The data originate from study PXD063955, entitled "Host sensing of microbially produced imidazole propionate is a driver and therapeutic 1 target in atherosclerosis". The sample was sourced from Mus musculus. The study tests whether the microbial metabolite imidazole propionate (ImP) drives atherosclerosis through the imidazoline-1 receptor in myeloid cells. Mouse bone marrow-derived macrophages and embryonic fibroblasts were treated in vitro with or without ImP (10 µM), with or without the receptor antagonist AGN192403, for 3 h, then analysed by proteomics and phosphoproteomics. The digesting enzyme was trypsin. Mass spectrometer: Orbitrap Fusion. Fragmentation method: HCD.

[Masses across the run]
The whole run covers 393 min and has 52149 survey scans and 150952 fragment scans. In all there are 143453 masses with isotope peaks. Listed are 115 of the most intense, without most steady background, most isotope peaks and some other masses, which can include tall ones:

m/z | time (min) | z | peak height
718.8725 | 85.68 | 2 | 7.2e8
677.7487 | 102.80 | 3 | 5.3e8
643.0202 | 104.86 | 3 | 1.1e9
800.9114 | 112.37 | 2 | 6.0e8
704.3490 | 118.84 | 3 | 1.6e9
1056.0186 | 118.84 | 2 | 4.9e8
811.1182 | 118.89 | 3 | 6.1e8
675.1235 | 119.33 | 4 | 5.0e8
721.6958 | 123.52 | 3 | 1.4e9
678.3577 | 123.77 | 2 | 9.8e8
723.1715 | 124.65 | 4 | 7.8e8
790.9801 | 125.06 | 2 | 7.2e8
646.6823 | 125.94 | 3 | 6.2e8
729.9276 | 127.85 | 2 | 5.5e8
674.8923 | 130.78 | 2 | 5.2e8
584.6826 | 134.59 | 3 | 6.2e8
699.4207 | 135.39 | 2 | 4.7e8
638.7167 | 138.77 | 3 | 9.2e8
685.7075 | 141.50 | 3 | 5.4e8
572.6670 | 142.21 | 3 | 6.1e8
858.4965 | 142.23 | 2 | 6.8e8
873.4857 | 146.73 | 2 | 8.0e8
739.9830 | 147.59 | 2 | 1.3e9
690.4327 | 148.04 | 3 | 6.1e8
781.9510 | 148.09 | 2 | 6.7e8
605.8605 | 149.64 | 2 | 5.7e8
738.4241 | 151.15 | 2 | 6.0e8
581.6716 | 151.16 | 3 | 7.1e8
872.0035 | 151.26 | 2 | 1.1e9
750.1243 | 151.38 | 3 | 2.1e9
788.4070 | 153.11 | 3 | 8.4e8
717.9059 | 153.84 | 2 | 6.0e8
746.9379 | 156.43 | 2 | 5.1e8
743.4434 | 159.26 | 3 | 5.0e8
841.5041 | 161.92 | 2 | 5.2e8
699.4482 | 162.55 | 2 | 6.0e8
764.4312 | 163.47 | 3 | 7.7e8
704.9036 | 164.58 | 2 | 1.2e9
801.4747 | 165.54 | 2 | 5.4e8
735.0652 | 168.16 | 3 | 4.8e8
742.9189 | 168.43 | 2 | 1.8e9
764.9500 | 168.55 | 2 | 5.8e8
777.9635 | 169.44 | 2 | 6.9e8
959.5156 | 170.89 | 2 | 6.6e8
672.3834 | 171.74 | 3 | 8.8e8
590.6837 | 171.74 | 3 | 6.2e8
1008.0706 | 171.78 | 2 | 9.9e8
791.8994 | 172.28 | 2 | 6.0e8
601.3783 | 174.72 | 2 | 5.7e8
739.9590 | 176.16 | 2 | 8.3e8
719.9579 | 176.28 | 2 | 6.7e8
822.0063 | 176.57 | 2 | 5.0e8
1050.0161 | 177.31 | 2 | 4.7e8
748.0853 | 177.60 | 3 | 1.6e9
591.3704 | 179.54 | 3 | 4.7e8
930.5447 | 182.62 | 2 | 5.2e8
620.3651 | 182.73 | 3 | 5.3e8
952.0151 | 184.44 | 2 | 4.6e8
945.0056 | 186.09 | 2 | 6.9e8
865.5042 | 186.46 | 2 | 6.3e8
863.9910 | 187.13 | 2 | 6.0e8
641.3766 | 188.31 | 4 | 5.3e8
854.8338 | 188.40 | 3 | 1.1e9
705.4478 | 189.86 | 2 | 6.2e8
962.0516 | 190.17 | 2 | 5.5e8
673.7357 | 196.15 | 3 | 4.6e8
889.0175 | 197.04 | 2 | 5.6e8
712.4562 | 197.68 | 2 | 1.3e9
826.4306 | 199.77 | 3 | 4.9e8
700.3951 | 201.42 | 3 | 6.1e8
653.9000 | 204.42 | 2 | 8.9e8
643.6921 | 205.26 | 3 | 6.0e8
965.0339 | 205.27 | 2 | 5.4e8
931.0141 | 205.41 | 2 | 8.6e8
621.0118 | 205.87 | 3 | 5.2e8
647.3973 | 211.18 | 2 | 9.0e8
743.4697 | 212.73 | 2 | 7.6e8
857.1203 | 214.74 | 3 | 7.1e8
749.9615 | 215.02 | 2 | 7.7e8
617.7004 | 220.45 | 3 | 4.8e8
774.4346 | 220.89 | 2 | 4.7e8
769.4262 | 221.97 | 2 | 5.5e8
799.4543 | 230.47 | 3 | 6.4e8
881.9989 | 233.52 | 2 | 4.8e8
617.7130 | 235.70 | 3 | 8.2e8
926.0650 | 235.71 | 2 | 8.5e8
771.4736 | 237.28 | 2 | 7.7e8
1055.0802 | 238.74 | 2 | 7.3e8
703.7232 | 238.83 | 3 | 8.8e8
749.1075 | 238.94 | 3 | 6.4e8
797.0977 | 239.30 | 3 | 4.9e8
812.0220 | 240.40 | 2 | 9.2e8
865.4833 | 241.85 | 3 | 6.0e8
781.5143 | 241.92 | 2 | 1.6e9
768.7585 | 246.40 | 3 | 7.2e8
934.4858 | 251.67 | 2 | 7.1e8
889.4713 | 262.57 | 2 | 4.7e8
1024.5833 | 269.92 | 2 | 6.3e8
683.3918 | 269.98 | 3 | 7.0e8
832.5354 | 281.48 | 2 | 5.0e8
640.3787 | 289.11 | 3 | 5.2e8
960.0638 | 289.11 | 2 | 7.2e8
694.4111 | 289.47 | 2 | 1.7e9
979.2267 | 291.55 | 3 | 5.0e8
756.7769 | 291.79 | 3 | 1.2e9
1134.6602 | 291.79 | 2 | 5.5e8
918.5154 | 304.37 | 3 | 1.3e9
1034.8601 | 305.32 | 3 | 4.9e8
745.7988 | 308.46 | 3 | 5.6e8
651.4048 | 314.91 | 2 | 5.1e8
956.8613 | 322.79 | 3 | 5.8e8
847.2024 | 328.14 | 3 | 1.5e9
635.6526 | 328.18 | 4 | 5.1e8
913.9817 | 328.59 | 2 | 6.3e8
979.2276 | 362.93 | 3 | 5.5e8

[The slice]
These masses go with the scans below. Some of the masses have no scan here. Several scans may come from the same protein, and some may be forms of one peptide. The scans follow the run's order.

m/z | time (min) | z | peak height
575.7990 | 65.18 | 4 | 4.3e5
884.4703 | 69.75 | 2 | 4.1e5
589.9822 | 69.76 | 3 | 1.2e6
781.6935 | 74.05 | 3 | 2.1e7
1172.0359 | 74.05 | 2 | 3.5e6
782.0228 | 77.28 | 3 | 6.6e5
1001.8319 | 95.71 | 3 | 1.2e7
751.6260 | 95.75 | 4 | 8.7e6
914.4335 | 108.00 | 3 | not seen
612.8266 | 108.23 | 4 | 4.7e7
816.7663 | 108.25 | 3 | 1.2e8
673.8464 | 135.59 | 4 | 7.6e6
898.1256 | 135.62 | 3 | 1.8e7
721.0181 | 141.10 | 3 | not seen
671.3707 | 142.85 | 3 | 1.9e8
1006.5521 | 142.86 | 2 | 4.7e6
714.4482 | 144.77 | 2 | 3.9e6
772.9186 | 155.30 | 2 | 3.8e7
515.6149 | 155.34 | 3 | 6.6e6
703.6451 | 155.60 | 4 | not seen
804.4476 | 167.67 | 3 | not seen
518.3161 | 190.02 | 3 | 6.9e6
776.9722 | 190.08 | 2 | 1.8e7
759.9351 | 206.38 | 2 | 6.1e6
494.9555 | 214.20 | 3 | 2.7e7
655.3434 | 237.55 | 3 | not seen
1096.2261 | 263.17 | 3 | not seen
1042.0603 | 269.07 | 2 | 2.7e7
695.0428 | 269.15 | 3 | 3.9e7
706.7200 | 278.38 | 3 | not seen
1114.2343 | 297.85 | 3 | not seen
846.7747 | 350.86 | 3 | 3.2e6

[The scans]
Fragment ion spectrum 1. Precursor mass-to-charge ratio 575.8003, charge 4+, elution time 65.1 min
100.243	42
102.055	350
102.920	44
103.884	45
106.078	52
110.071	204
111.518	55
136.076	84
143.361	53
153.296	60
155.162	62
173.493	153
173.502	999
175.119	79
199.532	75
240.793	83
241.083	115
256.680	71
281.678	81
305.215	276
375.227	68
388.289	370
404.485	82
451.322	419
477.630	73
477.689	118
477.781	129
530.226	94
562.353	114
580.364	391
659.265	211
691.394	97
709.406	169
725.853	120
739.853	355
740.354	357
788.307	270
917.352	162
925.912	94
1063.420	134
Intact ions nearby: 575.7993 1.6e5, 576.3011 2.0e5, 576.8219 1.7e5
ID: RDEEEEEEK(+304.21)LEEK(+304.21) (confidence 0.99)
Fragment ions:
- y1, 451.32
- y2, 580.36
- y3, 709.41
- b4, 530.23
- b5, 659.27
- b6, 788.31
- b7, 917.35
- b9^2+, 739.85
- y2-H2O, 562.35
- y2-H2O^2+, 281.68
- y3-H2O, 691.39
- immonium E, 102.06
- whole tag, 305.22
- b9^2+ 13C, 740.35

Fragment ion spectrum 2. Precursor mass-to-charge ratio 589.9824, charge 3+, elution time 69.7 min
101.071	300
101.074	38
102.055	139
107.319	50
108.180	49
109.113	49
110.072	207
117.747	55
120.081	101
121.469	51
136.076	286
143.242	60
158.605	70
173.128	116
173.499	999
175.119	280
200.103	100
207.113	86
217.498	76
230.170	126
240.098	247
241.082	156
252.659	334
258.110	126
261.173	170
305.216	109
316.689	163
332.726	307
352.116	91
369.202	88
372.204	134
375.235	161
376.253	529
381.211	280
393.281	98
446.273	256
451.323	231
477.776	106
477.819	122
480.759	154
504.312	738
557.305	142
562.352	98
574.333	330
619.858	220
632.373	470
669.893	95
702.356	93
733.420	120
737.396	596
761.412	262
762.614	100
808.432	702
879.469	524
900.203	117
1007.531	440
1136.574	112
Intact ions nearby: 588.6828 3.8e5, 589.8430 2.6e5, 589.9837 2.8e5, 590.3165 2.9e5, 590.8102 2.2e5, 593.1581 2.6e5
ID: (+304.21)-AQQEQAAYQASLR (confidence 0.99)
Fragment ions:
- y1, 175.12
- y3, 375.24
- y4, 446.27
- y5, 574.33
- y6, 737.40
- y6^2+, 369.20
- y7, 808.43
- y8, 879.47
- y9, 1007.53
- y10, 1136.57
- b1, 376.25
- b2, 504.31
- b3, 632.37
- b4, 761.41
- y5-NH3, 557.31
- a4, 733.42
- int(QA), 200.10
- int(QE-H2O), 240.10
- int(QE), 258.11
- immonium Q, 101.07
- immonium E, 102.06
- immonium Y, 136.08
- whole tag, 305.22

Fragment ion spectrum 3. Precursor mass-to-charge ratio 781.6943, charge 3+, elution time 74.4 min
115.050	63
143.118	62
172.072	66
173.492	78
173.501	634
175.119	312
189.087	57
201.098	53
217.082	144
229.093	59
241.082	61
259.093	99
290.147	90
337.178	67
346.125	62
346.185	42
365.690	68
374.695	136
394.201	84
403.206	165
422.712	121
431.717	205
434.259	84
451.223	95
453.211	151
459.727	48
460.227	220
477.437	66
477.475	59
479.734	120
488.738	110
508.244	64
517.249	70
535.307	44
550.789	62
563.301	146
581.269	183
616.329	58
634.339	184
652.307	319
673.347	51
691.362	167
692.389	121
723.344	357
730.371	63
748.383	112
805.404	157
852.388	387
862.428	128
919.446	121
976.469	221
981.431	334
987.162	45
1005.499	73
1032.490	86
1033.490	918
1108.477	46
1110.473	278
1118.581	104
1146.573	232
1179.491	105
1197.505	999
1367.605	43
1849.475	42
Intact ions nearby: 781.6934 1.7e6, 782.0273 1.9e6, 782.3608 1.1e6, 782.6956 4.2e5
ID: (+304.21)-EEAGGGGGGGISEEEAAQYDR (confidence 0.99)
Fragment ions:
- y1, 175.12
- y2, 290.15
- y3, 453.21
- y4, 581.27
- y5, 652.31
- y6, 723.34
- y7, 852.39
- y8, 981.43
- y9, 1110.47
- y10, 1197.51
- y12, 1367.61
- b1, 434.26
- b2, 563.30
- b3, 634.34
- b4, 691.36
- b5, 748.38
- b6, 805.40
- b7, 862.43
- b8, 919.45
- b9, 976.47
- b10, 1033.49
- b11, 1146.57
- y10-H2O, 1179.49
- b3-H2O, 616.33
- b4-H2O, 673.35
- b5-H2O, 730.37
- a2, 535.31
- a10, 1005.50
- a11, 1118.58
- int(GG), 115.05
- int(GGG), 172.07
- int(SE-CO), 189.09
- int(SE), 217.08
- int(GGGG), 229.09
- int(EE-H2O), 241.08
- int(EE), 259.09
- int(SEE), 346.13

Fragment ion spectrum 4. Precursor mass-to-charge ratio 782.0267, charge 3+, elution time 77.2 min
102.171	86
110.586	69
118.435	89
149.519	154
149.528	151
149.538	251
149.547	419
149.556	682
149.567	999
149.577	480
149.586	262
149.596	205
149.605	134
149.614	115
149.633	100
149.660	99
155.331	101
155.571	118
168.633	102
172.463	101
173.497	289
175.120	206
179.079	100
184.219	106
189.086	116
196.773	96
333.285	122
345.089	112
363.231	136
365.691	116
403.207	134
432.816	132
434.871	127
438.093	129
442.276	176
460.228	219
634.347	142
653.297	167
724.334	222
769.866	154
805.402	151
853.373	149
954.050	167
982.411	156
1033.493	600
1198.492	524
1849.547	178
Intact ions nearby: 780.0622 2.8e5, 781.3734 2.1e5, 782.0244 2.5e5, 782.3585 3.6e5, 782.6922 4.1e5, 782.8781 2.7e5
Relative to scan 3, this peptide measures about 1.00 Da heavier. Shared peaks include scan 3's b3, b6, b10 and y1. Shifted by that mass: that scan's y5 to 653.30, y6 to 724.33, y7 to 853.37, y8 to 982.41, y10 to 1198.49.
ID: (+304.21)-EEAGGGGGGGISEEEAAQ(+0.98)YDR (confidence 0.85)
Fragment ions:
- y1, 175.12
- y5, 653.30
- y6, 724.33
- y7, 853.37
- y8, 982.41
- y10, 1198.49
- b3, 634.35
- b6, 805.40
- b10, 1033.49

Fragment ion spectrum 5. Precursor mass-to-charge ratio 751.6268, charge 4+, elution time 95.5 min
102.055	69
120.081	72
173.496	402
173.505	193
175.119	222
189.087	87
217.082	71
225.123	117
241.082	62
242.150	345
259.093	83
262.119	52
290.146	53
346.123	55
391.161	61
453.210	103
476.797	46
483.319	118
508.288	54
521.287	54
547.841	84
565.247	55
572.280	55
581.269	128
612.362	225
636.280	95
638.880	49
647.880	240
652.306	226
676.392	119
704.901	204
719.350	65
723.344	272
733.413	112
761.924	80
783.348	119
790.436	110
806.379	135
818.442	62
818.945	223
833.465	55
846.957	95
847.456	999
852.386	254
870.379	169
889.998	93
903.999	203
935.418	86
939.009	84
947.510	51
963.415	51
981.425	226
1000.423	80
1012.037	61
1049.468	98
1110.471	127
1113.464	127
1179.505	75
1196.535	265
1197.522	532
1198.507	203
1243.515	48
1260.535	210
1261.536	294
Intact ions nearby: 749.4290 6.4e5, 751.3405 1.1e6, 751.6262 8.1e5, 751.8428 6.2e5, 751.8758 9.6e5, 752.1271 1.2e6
Compared with scan 3, this peptide measures about 660.42 Da heavier. Recurring here: that scan's y2, y3, y4, y5, y6, y7, y8 and y9.
ID: (+304.21)-VEK(+304.21)EEAGGGGGGGISEEEAAQYDR (confidence 0.99)
Fragment ions:
- y1, 175.12
- y2, 290.15
- y3, 453.21
- y4, 581.27
- y5, 652.31
- y6, 723.34
- y7, 852.39
- y8, 981.43
- y9, 1110.47
- b3^2+, 483.32
- b4^2+, 547.84
- b5^2+, 612.36
- b6^2+, 647.88
- b7^2+, 676.39
- b8^2+, 704.90
- b9^2+, 733.41
- b10^2+, 761.92
- b11^2+, 790.44
- b12^2+, 818.95
- b13^2+, 847.46
- b14^2+, 904.00
- b15^2+, 947.51
- b16^2+, 1012.04
- y8-H2O, 963.42
- y10-H2O, 1179.51
- b6-H2O^2+, 638.88
- b15-NH3^2+, 939.01
- int(SE-CO), 189.09
- int(SE), 217.08
- int(EE-H2O), 241.08
- int(EE), 259.09
- int(SEE), 346.12
- immonium E, 102.06

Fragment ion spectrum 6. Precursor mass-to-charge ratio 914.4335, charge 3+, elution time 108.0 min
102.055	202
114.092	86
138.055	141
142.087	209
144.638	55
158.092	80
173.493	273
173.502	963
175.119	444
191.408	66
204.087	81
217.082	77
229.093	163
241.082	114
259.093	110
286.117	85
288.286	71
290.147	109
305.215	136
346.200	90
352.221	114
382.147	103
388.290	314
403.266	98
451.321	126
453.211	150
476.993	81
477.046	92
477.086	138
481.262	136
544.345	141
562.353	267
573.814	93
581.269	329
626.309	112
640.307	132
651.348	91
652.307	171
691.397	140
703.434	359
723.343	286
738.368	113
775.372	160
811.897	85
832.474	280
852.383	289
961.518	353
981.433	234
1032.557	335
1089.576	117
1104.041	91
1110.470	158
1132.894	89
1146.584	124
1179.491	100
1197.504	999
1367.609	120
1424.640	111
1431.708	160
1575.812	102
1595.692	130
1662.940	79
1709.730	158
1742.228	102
Against scan 5, this peptide measures about 262.20 Da lighter. Recurring here: that scan's y2, y3, y4, y5, y6, y7, y8 and y9. Moved by the same mass, divided by the ion's charge: that scan's b3^2+ to 352.22, b5^2+ to 481.26.
ID: (+42.01)-VEK(+304.21)EEAGGGGGGGISEEEAAQYDR (confidence 0.99)
Fragment ions:
- y1, 175.12
- y2, 290.15
- y3, 453.21
- y4, 581.27
- y5, 652.31
- y6, 723.34
- y7, 852.38
- y8, 981.43
- y9, 1110.47
- y10, 1197.50
- y12, 1367.61
- y13, 1424.64
- y16, 1595.69
- y18, 1709.73
- b1, 142.09
- b3, 703.43
- b3^2+, 352.22
- b4, 832.47
- b5, 961.52
- b5^2+, 481.26
- b6, 1032.56
- b7, 1089.58
- b13, 1431.71
- y1-NH3, 158.09
- y10-H2O, 1179.49
- a1, 114.09
- int(SE), 217.08
- int(GGGG), 229.09
- int(EE-H2O), 241.08
- int(EE), 259.09
- int(EK(+304.21)-H2O), 544.35
- int(EK(+304.21)), 562.35
- int(EK(+304.21)E), 691.40
- immonium E, 102.06
- whole tag, 305.22

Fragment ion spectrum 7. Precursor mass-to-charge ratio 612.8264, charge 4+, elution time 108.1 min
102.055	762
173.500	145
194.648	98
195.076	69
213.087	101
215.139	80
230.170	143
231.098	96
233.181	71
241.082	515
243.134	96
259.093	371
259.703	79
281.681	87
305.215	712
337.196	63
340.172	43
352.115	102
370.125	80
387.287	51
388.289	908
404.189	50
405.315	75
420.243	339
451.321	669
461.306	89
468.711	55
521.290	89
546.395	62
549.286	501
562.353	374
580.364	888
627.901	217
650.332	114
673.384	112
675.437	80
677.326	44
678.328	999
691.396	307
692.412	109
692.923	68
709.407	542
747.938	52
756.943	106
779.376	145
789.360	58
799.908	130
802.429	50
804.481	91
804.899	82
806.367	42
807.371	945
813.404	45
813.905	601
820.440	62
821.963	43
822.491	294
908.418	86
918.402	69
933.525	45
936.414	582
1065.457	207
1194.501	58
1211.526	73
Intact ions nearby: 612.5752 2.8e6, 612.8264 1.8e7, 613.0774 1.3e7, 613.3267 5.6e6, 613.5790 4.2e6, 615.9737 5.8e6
Relative to scan 1, this peptide measures about 148.10 Da heavier. Recurring here: that scan's y1, y2 and y3. Moved by the same mass, divided by the ion's charge: scan 1's b4 to 678.33 (b3 here), b5 to 807.37 (b4 here), b6 to 936.41 (b5 here), b7 to 1065.46 (b6 here), b9^2+ to 813.91 (b8^2+ here).
ID: (+304.21)-DEEEEEEK(+304.21)LEEK(+304.21) (confidence 0.99)
Fragment ions:
- y1, 451.32
- y2, 580.36
- y3, 709.41
- y4, 822.49
- y5^2+, 627.90
- y7^2+, 756.94
- b1, 420.24
- b2, 549.29
- b3, 678.33
- b4, 807.37
- b5, 936.41
- b6, 1065.46
- b7, 1194.50
- b8^2+, 813.91
- y2-H2O, 562.35
- y2-H2O^2+, 281.68
- y3-H2O, 691.40
- y4-H2O, 804.48
- y7-H2O^2+, 747.94
- b4-H2O, 789.36
- b5-H2O, 918.40
- b8-H2O^2+, 804.90
- a2, 521.29
- a3, 650.33
- a4, 779.38
- a5, 908.42
- int(LE-CO), 215.14
- int(EE-CO), 231.10
- int(EE-H2O), 241.08
- int(LE), 243.13
- int(EE), 259.09
- int(K(+304.21)L), 546.40
- int(EK(+304.21)L), 675.44
- int(EEEK(+304.21)), 820.44
- immonium E, 102.06
- whole tag, 305.22

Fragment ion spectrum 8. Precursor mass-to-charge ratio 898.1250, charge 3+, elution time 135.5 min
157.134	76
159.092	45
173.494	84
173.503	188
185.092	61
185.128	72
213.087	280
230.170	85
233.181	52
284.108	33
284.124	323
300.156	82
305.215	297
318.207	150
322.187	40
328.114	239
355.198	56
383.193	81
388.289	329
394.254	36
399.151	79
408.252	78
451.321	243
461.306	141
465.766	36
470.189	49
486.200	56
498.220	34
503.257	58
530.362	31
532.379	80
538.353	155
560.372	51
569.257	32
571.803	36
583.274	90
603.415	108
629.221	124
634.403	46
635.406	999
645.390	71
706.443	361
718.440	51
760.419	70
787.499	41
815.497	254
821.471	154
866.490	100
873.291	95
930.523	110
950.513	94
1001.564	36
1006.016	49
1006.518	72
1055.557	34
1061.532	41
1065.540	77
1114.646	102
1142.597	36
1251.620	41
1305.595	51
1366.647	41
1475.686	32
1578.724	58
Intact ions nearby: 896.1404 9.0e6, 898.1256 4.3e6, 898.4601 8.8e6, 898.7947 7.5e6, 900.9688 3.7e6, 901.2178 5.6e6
ID: IADPDAVK(+304.21)PDDWDEDAPSK(+304.21) (confidence 0.99)
Fragment ions:
- y1, 451.32
- y2, 538.35
- y3, 635.41
- y3^2+, 318.21
- y4, 706.44
- y5, 821.47
- y6, 950.51
- y7, 1065.54
- y8, 1251.62
- y9, 1366.65
- y11, 1578.72
- y12^2+, 1006.02
- y13^2+, 1055.56
- b2, 185.13
- b3, 300.16
- b6, 583.27
- b8, 1114.65
- a2, 157.13
- int(PS), 185.09
- int(DP), 213.09
- int(ADP), 284.12
- int(DPD), 328.11
- int(PDAV), 383.19
- int(ADPD), 399.15
- int(K(+304.21)P), 530.36
- int(VK(+304.21)), 532.38
- int(AVK(+304.21)), 603.42
- int(PDDWD), 629.22
- int(K(+304.21)PD), 645.39
- int(DAVK(+304.21)), 718.44
- int(K(+304.21)PDD), 760.42
- int(PDAVK(+304.21)), 815.50
- immonium W, 159.09
- whole tag, 305.22
- y12^2+ 13C, 1006.52

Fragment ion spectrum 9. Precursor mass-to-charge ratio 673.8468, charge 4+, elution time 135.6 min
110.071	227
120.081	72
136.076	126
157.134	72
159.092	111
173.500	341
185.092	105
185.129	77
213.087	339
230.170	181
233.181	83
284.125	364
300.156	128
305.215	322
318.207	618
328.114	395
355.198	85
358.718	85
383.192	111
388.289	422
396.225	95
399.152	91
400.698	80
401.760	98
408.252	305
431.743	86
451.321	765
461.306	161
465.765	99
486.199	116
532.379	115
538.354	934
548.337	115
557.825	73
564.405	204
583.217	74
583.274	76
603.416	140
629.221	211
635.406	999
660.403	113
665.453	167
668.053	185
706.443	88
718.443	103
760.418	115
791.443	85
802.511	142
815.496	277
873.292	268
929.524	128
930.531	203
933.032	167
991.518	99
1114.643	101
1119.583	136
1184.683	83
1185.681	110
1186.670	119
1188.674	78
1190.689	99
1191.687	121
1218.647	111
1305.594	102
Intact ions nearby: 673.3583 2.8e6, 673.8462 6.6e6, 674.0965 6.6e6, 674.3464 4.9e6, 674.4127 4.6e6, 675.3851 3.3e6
Same neutral mass as scan 8, in a different charge state and at about the same time. Recurring here: scan 8's b3, b6, b8, y1, y2, y3, y3^2+ and y4.
ID: IADPDAVK(+304.21)PDDWDEDAPSK(+304.21) (confidence 0.90)
Fragment ions:
- y1, 451.32
- y2, 538.35
- y3, 635.41
- y3^2+, 318.21
- y4, 706.44
- b2, 185.13
- b3, 300.16
- b6, 583.27
- b8, 1114.64
- b8^2+, 557.83
- a2, 157.13
- int(ADP), 284.13
- int(DPD), 328.11
- int(PDAV), 383.19
- int(ADPD), 399.15
- int(AVK(+304.21)), 603.42
- int(PDDWD), 629.22
- int(DAVK(+304.21)), 718.44
- int(K(+304.21)PDD), 760.42
- int(PDAVK(+304.21)), 815.50
- immonium W, 159.09
- whole tag, 305.22

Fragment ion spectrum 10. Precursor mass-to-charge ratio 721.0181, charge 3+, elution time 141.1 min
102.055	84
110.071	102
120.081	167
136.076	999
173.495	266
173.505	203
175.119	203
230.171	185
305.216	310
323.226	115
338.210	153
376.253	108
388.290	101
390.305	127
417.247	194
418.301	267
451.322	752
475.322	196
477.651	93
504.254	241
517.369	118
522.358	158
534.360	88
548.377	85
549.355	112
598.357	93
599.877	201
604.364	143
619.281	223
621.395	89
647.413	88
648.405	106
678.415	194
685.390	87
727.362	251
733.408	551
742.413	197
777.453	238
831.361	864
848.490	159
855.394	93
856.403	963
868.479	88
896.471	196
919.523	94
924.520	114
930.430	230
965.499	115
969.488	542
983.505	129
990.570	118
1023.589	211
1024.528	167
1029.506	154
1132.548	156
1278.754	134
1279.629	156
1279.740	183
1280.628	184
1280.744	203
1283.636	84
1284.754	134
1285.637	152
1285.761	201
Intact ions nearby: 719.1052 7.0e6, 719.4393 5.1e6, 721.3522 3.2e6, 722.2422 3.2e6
ID: (+304.21)-GYSDEIYVVPDDSQNR (confidence 0.99)
Fragment ions:
- y1, 175.12
- y4, 504.25
- y5, 619.28
- y7, 831.36
- y8, 930.43
- y9, 1029.51
- b4, 727.36
- b5, 856.40
- b6, 969.49
- b7, 1132.55
- immonium E, 102.06
- immonium Y, 136.08
- whole tag, 305.22
Probable second peptide in the scan: (+304.21)-IVMEAAAK(+304.21)/2 at m/z 720.94, with y1 451.32, b2 517.37, y2 522.36, b3 648.41, b4 777.45, b5 848.49, b6 919.52, y6 924.52, b7 990.57, y7 1023.59

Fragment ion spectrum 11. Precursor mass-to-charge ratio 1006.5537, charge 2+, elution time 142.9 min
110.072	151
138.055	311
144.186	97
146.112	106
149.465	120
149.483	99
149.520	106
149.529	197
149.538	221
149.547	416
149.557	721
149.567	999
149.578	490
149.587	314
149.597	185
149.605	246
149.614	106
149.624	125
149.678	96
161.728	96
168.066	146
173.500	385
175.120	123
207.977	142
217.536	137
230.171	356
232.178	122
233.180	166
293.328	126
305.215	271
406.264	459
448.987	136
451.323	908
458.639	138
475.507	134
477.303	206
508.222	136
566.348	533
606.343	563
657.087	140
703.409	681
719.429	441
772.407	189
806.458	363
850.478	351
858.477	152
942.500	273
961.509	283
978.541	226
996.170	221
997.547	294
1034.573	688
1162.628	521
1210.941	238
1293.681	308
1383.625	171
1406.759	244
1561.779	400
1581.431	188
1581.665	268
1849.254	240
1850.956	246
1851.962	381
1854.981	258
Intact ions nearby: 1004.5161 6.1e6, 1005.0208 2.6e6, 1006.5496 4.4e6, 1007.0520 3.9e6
ID: (+304.21)-TAELSLDQFHDK(+304.21) (confidence 0.99)
Fragment ions:
- y1, 451.32
- y2, 566.35
- y3, 703.41
- y4, 850.48
- y5, 978.54
- y8, 1293.68
- y9, 1406.76
- b1, 406.26
- b2, 477.30
- b3, 606.34
- b4, 719.43
- b5, 806.46
- b7, 1034.57
- b8, 1162.63
- b11, 1561.78
- y5-NH3, 961.51
- parent-H2O^2+, 997.55
- immonium H, 110.07
- whole tag, 305.22

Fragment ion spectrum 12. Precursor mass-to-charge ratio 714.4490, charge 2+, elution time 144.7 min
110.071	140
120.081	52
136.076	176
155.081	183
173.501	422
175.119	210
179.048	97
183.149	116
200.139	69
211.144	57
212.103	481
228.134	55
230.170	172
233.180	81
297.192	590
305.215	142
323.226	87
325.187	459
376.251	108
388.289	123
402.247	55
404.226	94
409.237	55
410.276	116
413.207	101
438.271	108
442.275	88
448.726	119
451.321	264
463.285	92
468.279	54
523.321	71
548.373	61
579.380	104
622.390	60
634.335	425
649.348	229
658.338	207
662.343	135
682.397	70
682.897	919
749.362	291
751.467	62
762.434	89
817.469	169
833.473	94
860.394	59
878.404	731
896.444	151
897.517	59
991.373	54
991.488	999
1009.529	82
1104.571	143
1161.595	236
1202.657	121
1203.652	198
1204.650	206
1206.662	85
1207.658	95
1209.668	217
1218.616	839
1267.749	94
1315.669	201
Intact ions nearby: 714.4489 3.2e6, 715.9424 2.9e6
ID: (+304.21)-AFVNIQK(+304.21) (confidence 0.90)
Fragment ions:
- y1, 451.32
- y2, 579.38
- b1, 376.25
- b2, 523.32
- b3, 622.39
- immonium F, 120.08
- whole tag, 305.22

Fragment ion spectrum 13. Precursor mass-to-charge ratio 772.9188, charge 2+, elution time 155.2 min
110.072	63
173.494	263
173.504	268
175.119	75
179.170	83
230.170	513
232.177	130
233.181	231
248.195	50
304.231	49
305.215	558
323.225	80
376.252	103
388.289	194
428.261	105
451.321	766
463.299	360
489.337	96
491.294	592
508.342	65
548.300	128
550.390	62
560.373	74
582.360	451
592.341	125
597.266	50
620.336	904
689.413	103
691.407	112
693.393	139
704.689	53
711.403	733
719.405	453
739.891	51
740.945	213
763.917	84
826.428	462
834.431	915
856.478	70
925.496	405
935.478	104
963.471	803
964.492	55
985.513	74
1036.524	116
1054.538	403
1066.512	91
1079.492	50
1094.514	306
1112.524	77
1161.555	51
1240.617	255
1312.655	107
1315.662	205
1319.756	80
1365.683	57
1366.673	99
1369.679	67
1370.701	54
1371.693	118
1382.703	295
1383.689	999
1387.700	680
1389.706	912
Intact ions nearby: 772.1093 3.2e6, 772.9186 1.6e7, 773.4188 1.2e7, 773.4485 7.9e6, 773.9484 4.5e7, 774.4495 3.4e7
ID: (+304.21)-WEVDEMK(+304.21) (confidence 0.99)
Fragment ions:
- y1, 451.32
- y2, 582.36
- y3, 711.40
- y4, 826.43
- y5, 925.50
- y6, 1054.54
- b1, 491.29
- b2, 620.34
- b3, 719.41
- b4, 834.43
- b5, 963.47
- b6, 1094.51
- y3-H2O, 693.39
- y6-H2O, 1036.52
- a1, 463.30
- a2, 592.34
- a3, 691.41
- a5, 935.48
- a6, 1066.51
- parent-H2O^2+, 763.92
- whole tag, 305.22

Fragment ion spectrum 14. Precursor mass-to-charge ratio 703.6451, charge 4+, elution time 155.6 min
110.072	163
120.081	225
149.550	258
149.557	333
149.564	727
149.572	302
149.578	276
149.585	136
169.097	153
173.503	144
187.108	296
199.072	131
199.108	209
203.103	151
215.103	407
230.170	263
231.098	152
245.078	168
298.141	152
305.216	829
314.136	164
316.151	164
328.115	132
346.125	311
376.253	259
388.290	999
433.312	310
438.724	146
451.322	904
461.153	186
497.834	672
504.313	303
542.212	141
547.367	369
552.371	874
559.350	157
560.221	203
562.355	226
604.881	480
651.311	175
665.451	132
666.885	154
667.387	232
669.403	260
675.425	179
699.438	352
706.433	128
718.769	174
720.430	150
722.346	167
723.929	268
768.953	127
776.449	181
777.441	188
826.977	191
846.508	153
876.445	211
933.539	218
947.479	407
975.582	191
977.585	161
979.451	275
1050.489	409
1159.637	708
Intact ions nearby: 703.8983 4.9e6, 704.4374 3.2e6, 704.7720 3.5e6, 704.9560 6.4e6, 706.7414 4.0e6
ID: VDTEDVEK(+304.21)K(+304.21)PESFFTK(+304.21) (confidence 0.99)
Fragment ions:
- y1, 451.32
- y2, 552.37
- y3, 699.44
- y4, 846.51
- y5, 933.54
- y7, 1159.64
- y9^3+, 675.43
- b2, 215.10
- b3, 316.15
- b5, 560.22
- b9^2+, 826.98
- y1-H2O, 433.31
- b3-H2O, 298.14
- b5-H2O, 542.21
- a2, 187.11
- int(PES), 314.14
- int(DTE-H2O), 328.12
- int(DTE), 346.13
- int(DTED), 461.15
- int(DVEK(+304.21)), 776.45
- immonium F, 120.08
- whole tag, 305.22

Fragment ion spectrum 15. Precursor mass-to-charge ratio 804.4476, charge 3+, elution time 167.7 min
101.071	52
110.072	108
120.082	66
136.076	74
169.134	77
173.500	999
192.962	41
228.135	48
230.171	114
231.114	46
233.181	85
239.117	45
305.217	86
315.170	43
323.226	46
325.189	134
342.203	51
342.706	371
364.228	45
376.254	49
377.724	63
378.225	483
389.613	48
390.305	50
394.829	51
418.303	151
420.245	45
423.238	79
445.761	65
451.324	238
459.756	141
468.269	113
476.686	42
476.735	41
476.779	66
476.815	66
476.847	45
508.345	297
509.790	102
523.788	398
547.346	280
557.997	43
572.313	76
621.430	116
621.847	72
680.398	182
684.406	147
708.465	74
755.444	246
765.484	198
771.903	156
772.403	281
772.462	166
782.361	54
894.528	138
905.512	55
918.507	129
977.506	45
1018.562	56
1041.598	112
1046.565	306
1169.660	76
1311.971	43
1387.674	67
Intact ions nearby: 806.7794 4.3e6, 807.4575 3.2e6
ID: (+304.21)-LEHAYQPVQFEGSLGK(+304.21) (confidence 0.99)
Fragment ions:
- y1, 451.32
- y2, 508.35
- y3, 621.43
- y4, 708.47
- y5, 765.48
- y6, 894.53
- y7, 1041.60
- y8, 1169.66
- b1, 418.30
- b2, 547.35
- b3, 684.41
- b3^2+, 342.71
- b4, 755.44
- b4^2+, 378.23
- b5, 918.51
- b5^2+, 459.76
- b6, 1046.57
- b6^2+, 523.79
- b7^2+, 572.31
- b8^2+, 621.85
- a1, 390.31
- int(VQ), 228.14
- int(GSLG), 315.17
- int(QPV), 325.19
- immonium Q, 101.07
- immonium H, 110.07
- immonium F, 120.08
- immonium Y, 136.08
- whole tag, 305.22

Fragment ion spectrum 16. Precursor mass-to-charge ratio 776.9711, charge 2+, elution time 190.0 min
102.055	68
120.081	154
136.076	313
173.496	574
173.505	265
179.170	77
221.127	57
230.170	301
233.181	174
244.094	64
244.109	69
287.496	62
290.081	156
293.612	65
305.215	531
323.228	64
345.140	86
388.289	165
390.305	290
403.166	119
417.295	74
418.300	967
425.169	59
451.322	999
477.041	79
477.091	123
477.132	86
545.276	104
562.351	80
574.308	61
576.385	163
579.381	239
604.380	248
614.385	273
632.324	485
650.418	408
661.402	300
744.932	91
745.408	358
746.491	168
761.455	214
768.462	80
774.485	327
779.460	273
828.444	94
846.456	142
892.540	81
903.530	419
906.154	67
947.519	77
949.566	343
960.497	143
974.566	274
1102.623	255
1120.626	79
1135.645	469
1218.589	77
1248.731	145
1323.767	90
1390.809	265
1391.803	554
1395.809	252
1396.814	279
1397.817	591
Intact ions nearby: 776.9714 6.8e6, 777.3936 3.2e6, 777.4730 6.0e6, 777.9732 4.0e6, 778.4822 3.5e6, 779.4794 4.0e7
ID: (+304.21)-LWGLEAQK(+304.21) (confidence 0.99)
Fragment ions:
- y1, 451.32
- y2, 579.38
- y3, 650.42
- y4, 779.46
- y5, 892.54
- y6, 949.57
- y7, 1135.65
- b1, 418.30
- b2, 604.38
- b3, 661.40
- b4, 774.49
- b5, 903.53
- b6, 974.57
- b7, 1102.62
- y2-NH3, 562.35
- y4-H2O, 761.46
- a1, 390.31
- a2, 576.39
- a4, 746.49
- parent-NH3^2+, 768.46
- int(WG), 244.11
- immonium E, 102.06
- whole tag, 305.22

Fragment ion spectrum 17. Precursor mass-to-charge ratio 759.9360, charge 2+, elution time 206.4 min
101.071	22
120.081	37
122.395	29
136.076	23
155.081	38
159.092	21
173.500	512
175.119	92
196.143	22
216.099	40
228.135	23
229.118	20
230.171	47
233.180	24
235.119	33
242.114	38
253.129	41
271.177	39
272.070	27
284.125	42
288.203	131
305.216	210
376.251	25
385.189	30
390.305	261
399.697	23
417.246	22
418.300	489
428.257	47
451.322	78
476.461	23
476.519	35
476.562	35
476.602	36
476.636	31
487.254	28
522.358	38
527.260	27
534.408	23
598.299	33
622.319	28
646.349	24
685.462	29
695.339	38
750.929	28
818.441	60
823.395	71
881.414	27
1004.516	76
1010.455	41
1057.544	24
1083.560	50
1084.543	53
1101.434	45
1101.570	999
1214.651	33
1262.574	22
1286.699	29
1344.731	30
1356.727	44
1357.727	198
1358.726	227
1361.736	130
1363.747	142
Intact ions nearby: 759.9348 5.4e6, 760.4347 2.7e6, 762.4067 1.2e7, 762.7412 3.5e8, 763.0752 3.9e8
ID: (+304.21)-IPWTAAASELR (confidence 0.99)
Fragment ions:
- y1, 175.12
- y2, 288.20
- y3, 417.25
- y6, 646.35
- y8, 818.44
- y9, 1004.52
- y10, 1101.57
- b1, 418.30
- y2-NH3, 271.18
- y4-NH3, 487.25
- y10-H2O, 1083.56
- y10-NH3, 1084.54
- a1, 390.31
- parent-H2O^2+, 750.93
- int(PWT), 385.19
- int(PWTAA), 527.26
- int(PWTAAA), 598.30
- immonium W, 159.09
- whole tag, 305.22

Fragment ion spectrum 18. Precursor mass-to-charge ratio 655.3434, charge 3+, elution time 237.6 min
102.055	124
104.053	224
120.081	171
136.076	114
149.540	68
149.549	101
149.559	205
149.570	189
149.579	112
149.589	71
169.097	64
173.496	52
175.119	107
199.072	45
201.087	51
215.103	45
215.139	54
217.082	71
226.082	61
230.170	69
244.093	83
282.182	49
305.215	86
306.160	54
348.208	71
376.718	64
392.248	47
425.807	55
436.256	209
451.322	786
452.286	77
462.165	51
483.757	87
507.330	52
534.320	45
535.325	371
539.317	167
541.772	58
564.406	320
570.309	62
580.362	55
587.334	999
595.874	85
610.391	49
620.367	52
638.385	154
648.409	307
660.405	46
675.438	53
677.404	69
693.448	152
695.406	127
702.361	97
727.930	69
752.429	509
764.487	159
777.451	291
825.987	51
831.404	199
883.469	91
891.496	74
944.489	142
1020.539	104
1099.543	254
ID: (+304.21)-MVIENELEDPAIMR (confidence 0.99)
Fragment ions:
- y1, 175.12
- y2, 306.16
- y5, 587.33
- y6, 702.36
- y7, 831.40
- y8, 944.49
- b1, 436.26
- b2, 535.33
- b3, 648.41
- b4, 777.45
- b5, 891.50
- b6, 1020.54
- y5-NH3, 570.31
- a2, 507.33
- int(PAI), 282.18
- immonium E, 102.06
- immonium M, 104.05
- whole tag, 305.22

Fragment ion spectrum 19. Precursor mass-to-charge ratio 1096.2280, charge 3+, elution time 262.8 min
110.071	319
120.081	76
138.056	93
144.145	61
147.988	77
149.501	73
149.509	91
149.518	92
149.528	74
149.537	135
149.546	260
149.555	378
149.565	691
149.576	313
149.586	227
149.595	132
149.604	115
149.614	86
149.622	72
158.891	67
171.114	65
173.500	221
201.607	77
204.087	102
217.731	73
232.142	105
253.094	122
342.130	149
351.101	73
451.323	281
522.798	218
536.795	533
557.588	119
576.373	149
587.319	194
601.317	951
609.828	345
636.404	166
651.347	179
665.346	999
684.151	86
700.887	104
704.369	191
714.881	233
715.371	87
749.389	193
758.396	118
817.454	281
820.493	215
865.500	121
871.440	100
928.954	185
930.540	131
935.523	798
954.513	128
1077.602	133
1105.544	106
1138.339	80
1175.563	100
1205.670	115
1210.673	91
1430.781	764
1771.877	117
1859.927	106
ID: (+304.21)-GLTMLDHEQVSPEDPGAQFLIQTGSVGR (confidence 0.99)
Fragment ions:
- y2, 232.14
- y7, 704.37
- y8, 817.45
- y9, 930.54
- y10, 1077.60
- y11, 1205.67
- y14, 1430.78
- b3, 576.37
- b5, 820.49
- b6, 935.52
- b7^2+, 536.80
- b8^2+, 601.32
- b9^2+, 665.35
- b10^2+, 714.88
- b11^2+, 758.40
- b13^2+, 871.44
- b14^2+, 928.95
- b18^2+, 1105.54
- b11-H2O^2+, 749.39
- int(DH), 253.09
- int(PED), 342.13
- immonium H, 110.07
- immonium F, 120.08

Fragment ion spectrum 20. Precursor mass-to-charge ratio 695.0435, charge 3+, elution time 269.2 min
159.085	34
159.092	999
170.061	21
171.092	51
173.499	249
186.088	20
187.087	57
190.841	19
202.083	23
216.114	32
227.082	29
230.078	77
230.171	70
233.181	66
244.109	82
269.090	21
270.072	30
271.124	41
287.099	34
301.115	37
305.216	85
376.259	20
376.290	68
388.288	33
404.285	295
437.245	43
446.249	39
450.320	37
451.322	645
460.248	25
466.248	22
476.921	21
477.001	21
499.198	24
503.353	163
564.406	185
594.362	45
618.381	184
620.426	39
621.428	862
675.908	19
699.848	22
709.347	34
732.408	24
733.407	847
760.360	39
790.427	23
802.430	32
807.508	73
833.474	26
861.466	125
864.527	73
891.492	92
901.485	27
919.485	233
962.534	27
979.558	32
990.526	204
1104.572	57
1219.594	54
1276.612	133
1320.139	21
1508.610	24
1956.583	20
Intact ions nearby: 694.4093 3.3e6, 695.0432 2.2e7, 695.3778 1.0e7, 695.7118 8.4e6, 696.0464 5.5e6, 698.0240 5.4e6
ID: (+304.21)-VVDDWANDGWGLK(+304.21) (confidence 0.99)
Fragment ions:
- y1, 451.32
- y2, 564.41
- y3, 621.43
- y4, 807.51
- y5, 864.53
- y6, 979.56
- b1, 404.29
- b2, 503.35
- b3, 618.38
- b4, 733.41
- b5, 919.49
- b6, 990.53
- b7, 1104.57
- b8, 1219.59
- b9, 1276.61
- y6-NH3, 962.53
- b5-H2O, 901.49
- a1, 376.29
- a5, 891.49
- int(AN), 186.09
- int(ND-CO), 202.08
- int(GW-CO), 216.11
- int(ND), 230.08
- int(GW), 244.11
- int(NDG), 287.10
- int(AND), 301.12
- immonium W, 159.09
- whole tag, 305.22

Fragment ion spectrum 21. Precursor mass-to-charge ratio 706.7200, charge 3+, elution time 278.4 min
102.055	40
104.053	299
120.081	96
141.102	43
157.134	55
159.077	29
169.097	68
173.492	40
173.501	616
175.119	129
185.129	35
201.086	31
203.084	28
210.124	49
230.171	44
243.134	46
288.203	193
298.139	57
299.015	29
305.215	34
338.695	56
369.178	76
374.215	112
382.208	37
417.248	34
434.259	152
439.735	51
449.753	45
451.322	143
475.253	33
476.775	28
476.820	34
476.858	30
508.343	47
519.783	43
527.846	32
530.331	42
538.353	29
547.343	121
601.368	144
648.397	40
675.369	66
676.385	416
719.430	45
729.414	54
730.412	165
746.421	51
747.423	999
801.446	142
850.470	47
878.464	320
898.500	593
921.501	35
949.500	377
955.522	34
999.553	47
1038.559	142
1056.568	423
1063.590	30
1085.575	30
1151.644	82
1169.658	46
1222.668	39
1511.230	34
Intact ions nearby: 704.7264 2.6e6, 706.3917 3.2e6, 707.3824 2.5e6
ID: (+304.21)-ELEAMALGTPAEAIEIR (confidence 0.99)
Fragment ions:
- y1, 175.12
- y2, 288.20
- y3, 417.25
- y4, 530.33
- y5, 601.37
- y6, 730.41
- y7, 801.45
- y8, 898.50
- y8^2+, 449.75
- y9, 999.55
- y10, 1056.57
- y11, 1169.66
- b1, 434.26
- b2, 547.34
- b3, 676.39
- b4, 747.42
- b5, 878.46
- b6, 949.50
- y10-H2O, 1038.56
- y10-H2O^2+, 519.78
- y11-H2O, 1151.64
- y12-H2O, 1222.67
- b4-H2O, 729.41
- a3, 648.40
- a4, 719.43
- a5, 850.47
- a6, 921.50
- int(PA-CO), 141.10
- int(AL-CO), 157.13
- int(GT), 159.08
- int(PA), 169.10
- int(AL), 185.13
- int(EA), 201.09
- int(AM), 203.08
- int(LE), 243.13
- int(PAE), 298.14
- int(PAEA), 369.18
- immonium E, 102.06
- immonium M, 104.05
- whole tag, 305.22

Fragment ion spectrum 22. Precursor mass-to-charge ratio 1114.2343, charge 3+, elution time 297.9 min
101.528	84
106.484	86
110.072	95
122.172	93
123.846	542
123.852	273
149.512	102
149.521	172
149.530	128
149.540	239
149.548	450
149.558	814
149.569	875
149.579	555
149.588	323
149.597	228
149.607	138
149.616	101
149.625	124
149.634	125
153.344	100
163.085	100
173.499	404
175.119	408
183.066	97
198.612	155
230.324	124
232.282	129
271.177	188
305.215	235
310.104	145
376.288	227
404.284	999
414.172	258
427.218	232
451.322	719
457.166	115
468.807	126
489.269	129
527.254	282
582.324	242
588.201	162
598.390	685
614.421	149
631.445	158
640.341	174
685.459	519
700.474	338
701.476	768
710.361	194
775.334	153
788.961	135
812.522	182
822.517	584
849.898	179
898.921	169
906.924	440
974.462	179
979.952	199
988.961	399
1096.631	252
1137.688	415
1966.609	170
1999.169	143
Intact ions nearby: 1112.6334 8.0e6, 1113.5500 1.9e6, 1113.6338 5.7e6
ID: (+304.21)-VPLAHPEDMDSSDNYVEPLDTIFK(+304.21) (confidence 0.90)
Fragment ions:
- y1, 451.32
- y2, 598.39
- y4, 812.52
- y7, 1137.69
- b1, 404.28
- b3, 614.42
- b4, 685.46
- b5, 822.52
- b8^2+, 582.32
- b13^2+, 849.90
- b14^2+, 906.92
- b15-NH3^2+, 979.95
- a1, 376.29
- int(PLDT), 427.22
- int(PEDMD), 588.20
- immonium H, 110.07
- whole tag, 305.22

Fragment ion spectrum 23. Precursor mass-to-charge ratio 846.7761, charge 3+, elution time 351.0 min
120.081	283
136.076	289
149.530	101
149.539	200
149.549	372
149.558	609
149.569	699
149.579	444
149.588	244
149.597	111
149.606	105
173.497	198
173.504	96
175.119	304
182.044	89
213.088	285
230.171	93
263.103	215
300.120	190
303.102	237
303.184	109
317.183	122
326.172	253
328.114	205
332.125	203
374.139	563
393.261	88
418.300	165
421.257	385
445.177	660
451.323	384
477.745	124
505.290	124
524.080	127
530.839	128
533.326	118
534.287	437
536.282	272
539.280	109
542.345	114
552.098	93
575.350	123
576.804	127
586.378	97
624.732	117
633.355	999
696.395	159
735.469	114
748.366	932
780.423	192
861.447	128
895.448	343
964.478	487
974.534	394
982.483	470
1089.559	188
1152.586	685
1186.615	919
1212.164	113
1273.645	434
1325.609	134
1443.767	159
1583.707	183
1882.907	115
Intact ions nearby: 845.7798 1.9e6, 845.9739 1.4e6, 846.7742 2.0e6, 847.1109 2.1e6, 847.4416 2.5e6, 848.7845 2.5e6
ID: (+304.21)-NDVFDSLGISPDLLPDDFVR (confidence 0.99)
Fragment ions:
- y1, 175.12
- y3, 421.26
- y4, 536.28
- y6, 748.37
- y7, 861.45
- y8, 974.53
- y9, 1089.56
- y10, 1186.62
- y11, 1273.65
- b2, 534.29
- b3, 633.36
- b4, 780.42
- b5, 895.45
- b6, 982.48
- b8, 1152.59
- b6-H2O, 964.48
- int(PD), 213.09
- int(FD), 263.10
- int(SPD), 300.12
- int(PDL), 326.17
- int(PDD), 328.11
- immonium F, 120.08

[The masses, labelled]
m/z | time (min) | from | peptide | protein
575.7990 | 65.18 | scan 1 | RDEEEEEEK(+304.21)LEEK(+304.21) | Canx
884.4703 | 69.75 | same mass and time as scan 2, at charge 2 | (+304.21)-AQQEQAAYQASLR | Tacc2
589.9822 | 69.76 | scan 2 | (+304.21)-AQQEQAAYQASLR | Tacc2
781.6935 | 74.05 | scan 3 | (+304.21)-EEAGGGGGGGISEEEAAQYDR | Sae1
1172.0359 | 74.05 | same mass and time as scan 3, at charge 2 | (+304.21)-EEAGGGGGGGISEEEAAQYDR | Sae1
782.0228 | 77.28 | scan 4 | (+304.21)-EEAGGGGGGGISEEEAAQ(+0.98)YDR | Sae1
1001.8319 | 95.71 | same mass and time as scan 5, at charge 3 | (+304.21)-VEK(+304.21)EEAGGGGGGGISEEEAAQYDR | Sae1
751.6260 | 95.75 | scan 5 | (+304.21)-VEK(+304.21)EEAGGGGGGGISEEEAAQYDR | Sae1
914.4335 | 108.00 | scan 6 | (+42.01)-VEK(+304.21)EEAGGGGGGGISEEEAAQYDR | Sae1
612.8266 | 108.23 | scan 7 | (+304.21)-DEEEEEEK(+304.21)LEEK(+304.21) | Canx
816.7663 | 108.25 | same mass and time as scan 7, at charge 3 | (+304.21)-DEEEEEEK(+304.21)LEEK(+304.21) | Canx
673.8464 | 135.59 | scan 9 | IADPDAVK(+304.21)PDDWDEDAPSK(+304.21) | Canx
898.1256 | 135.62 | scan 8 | IADPDAVK(+304.21)PDDWDEDAPSK(+304.21) | Canx
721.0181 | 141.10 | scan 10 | (+304.21)-GYSDEIYVVPDDSQNR | Arhgap5
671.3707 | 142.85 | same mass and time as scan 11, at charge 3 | (+304.21)-TAELSLDQFHDK(+304.21) | Canx
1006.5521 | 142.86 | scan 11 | (+304.21)-TAELSLDQFHDK(+304.21) | Canx
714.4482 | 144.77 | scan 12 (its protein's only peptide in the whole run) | (+304.21)-AFVNIQK(+304.21) | Rbis (rests on one peptide)
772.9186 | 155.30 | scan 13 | (+304.21)-WEVDEMK(+304.21) | Canx
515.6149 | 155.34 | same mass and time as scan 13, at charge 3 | (+304.21)-WEVDEMK(+304.21) | Canx
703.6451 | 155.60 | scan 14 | VDTEDVEK(+304.21)K(+304.21)PESFFTK(+304.21) | Sae1
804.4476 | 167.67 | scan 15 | (+304.21)-LEHAYQPVQFEGSLGK(+304.21) | Patl1
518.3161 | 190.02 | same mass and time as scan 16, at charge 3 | (+304.21)-LWGLEAQK(+304.21) | Sae1
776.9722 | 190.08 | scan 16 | (+304.21)-LWGLEAQK(+304.21) | Sae1
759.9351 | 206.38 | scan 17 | (+304.21)-IPWTAAASELR | Slirp
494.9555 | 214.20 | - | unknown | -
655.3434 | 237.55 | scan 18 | (+304.21)-MVIENELEDPAIMR | Patl1
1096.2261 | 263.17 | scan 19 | (+304.21)-GLTMLDHEQVSPEDPGAQFLIQTGSVGR | Sae1
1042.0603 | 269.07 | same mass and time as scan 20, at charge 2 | (+304.21)-VVDDWANDGWGLK(+304.21) | Canx
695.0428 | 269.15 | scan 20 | (+304.21)-VVDDWANDGWGLK(+304.21) | Canx
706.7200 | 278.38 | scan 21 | (+304.21)-ELEAMALGTPAEAIEIR | a variant or close relative of Tacc2
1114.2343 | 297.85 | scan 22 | (+304.21)-VPLAHPEDMDSSDNYVEPLDTIFK(+304.21) | Arhgap5
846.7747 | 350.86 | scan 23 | (+304.21)-NDVFDSLGISPDLLPDDFVR | Sae1

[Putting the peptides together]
- Scans 1, 7, 8, 9, 11, 13 and 20: 6 peptides of Calnexin (Canx, P35564). These scans cover residues 105-111, 172-183, 294-312, 447-459 and 538-550 of its 591 residues.
- Scans 2 and 21: 2 peptides of Transforming acidic coiled-coil-containing protein 2 (Tacc2, Q9JJG0) or of its close relatives.
- Scans 3, 4, 5, 6, 14, 16, 19 and 23: 6 peptides of SUMO-activating enzyme subunit 1 (Sae1, Q9R1T2). These scans cover residues 2-25, 29-36, 66-93, 114-129 and 278-297 of its 350 residues.
- Scans 10 and 22: 2 peptides of Rho GTPase-activating protein 5 (Arhgap5, P97393). These scans cover residues 1077-1100 and 1103-1118 of its 1503 residues.
- Scans 15 and 18: 2 peptides of Protein PAT1 homolog 1 (Patl1, Q3TC46). These scans cover residues 93-106 and 469-484 of its 770 residues.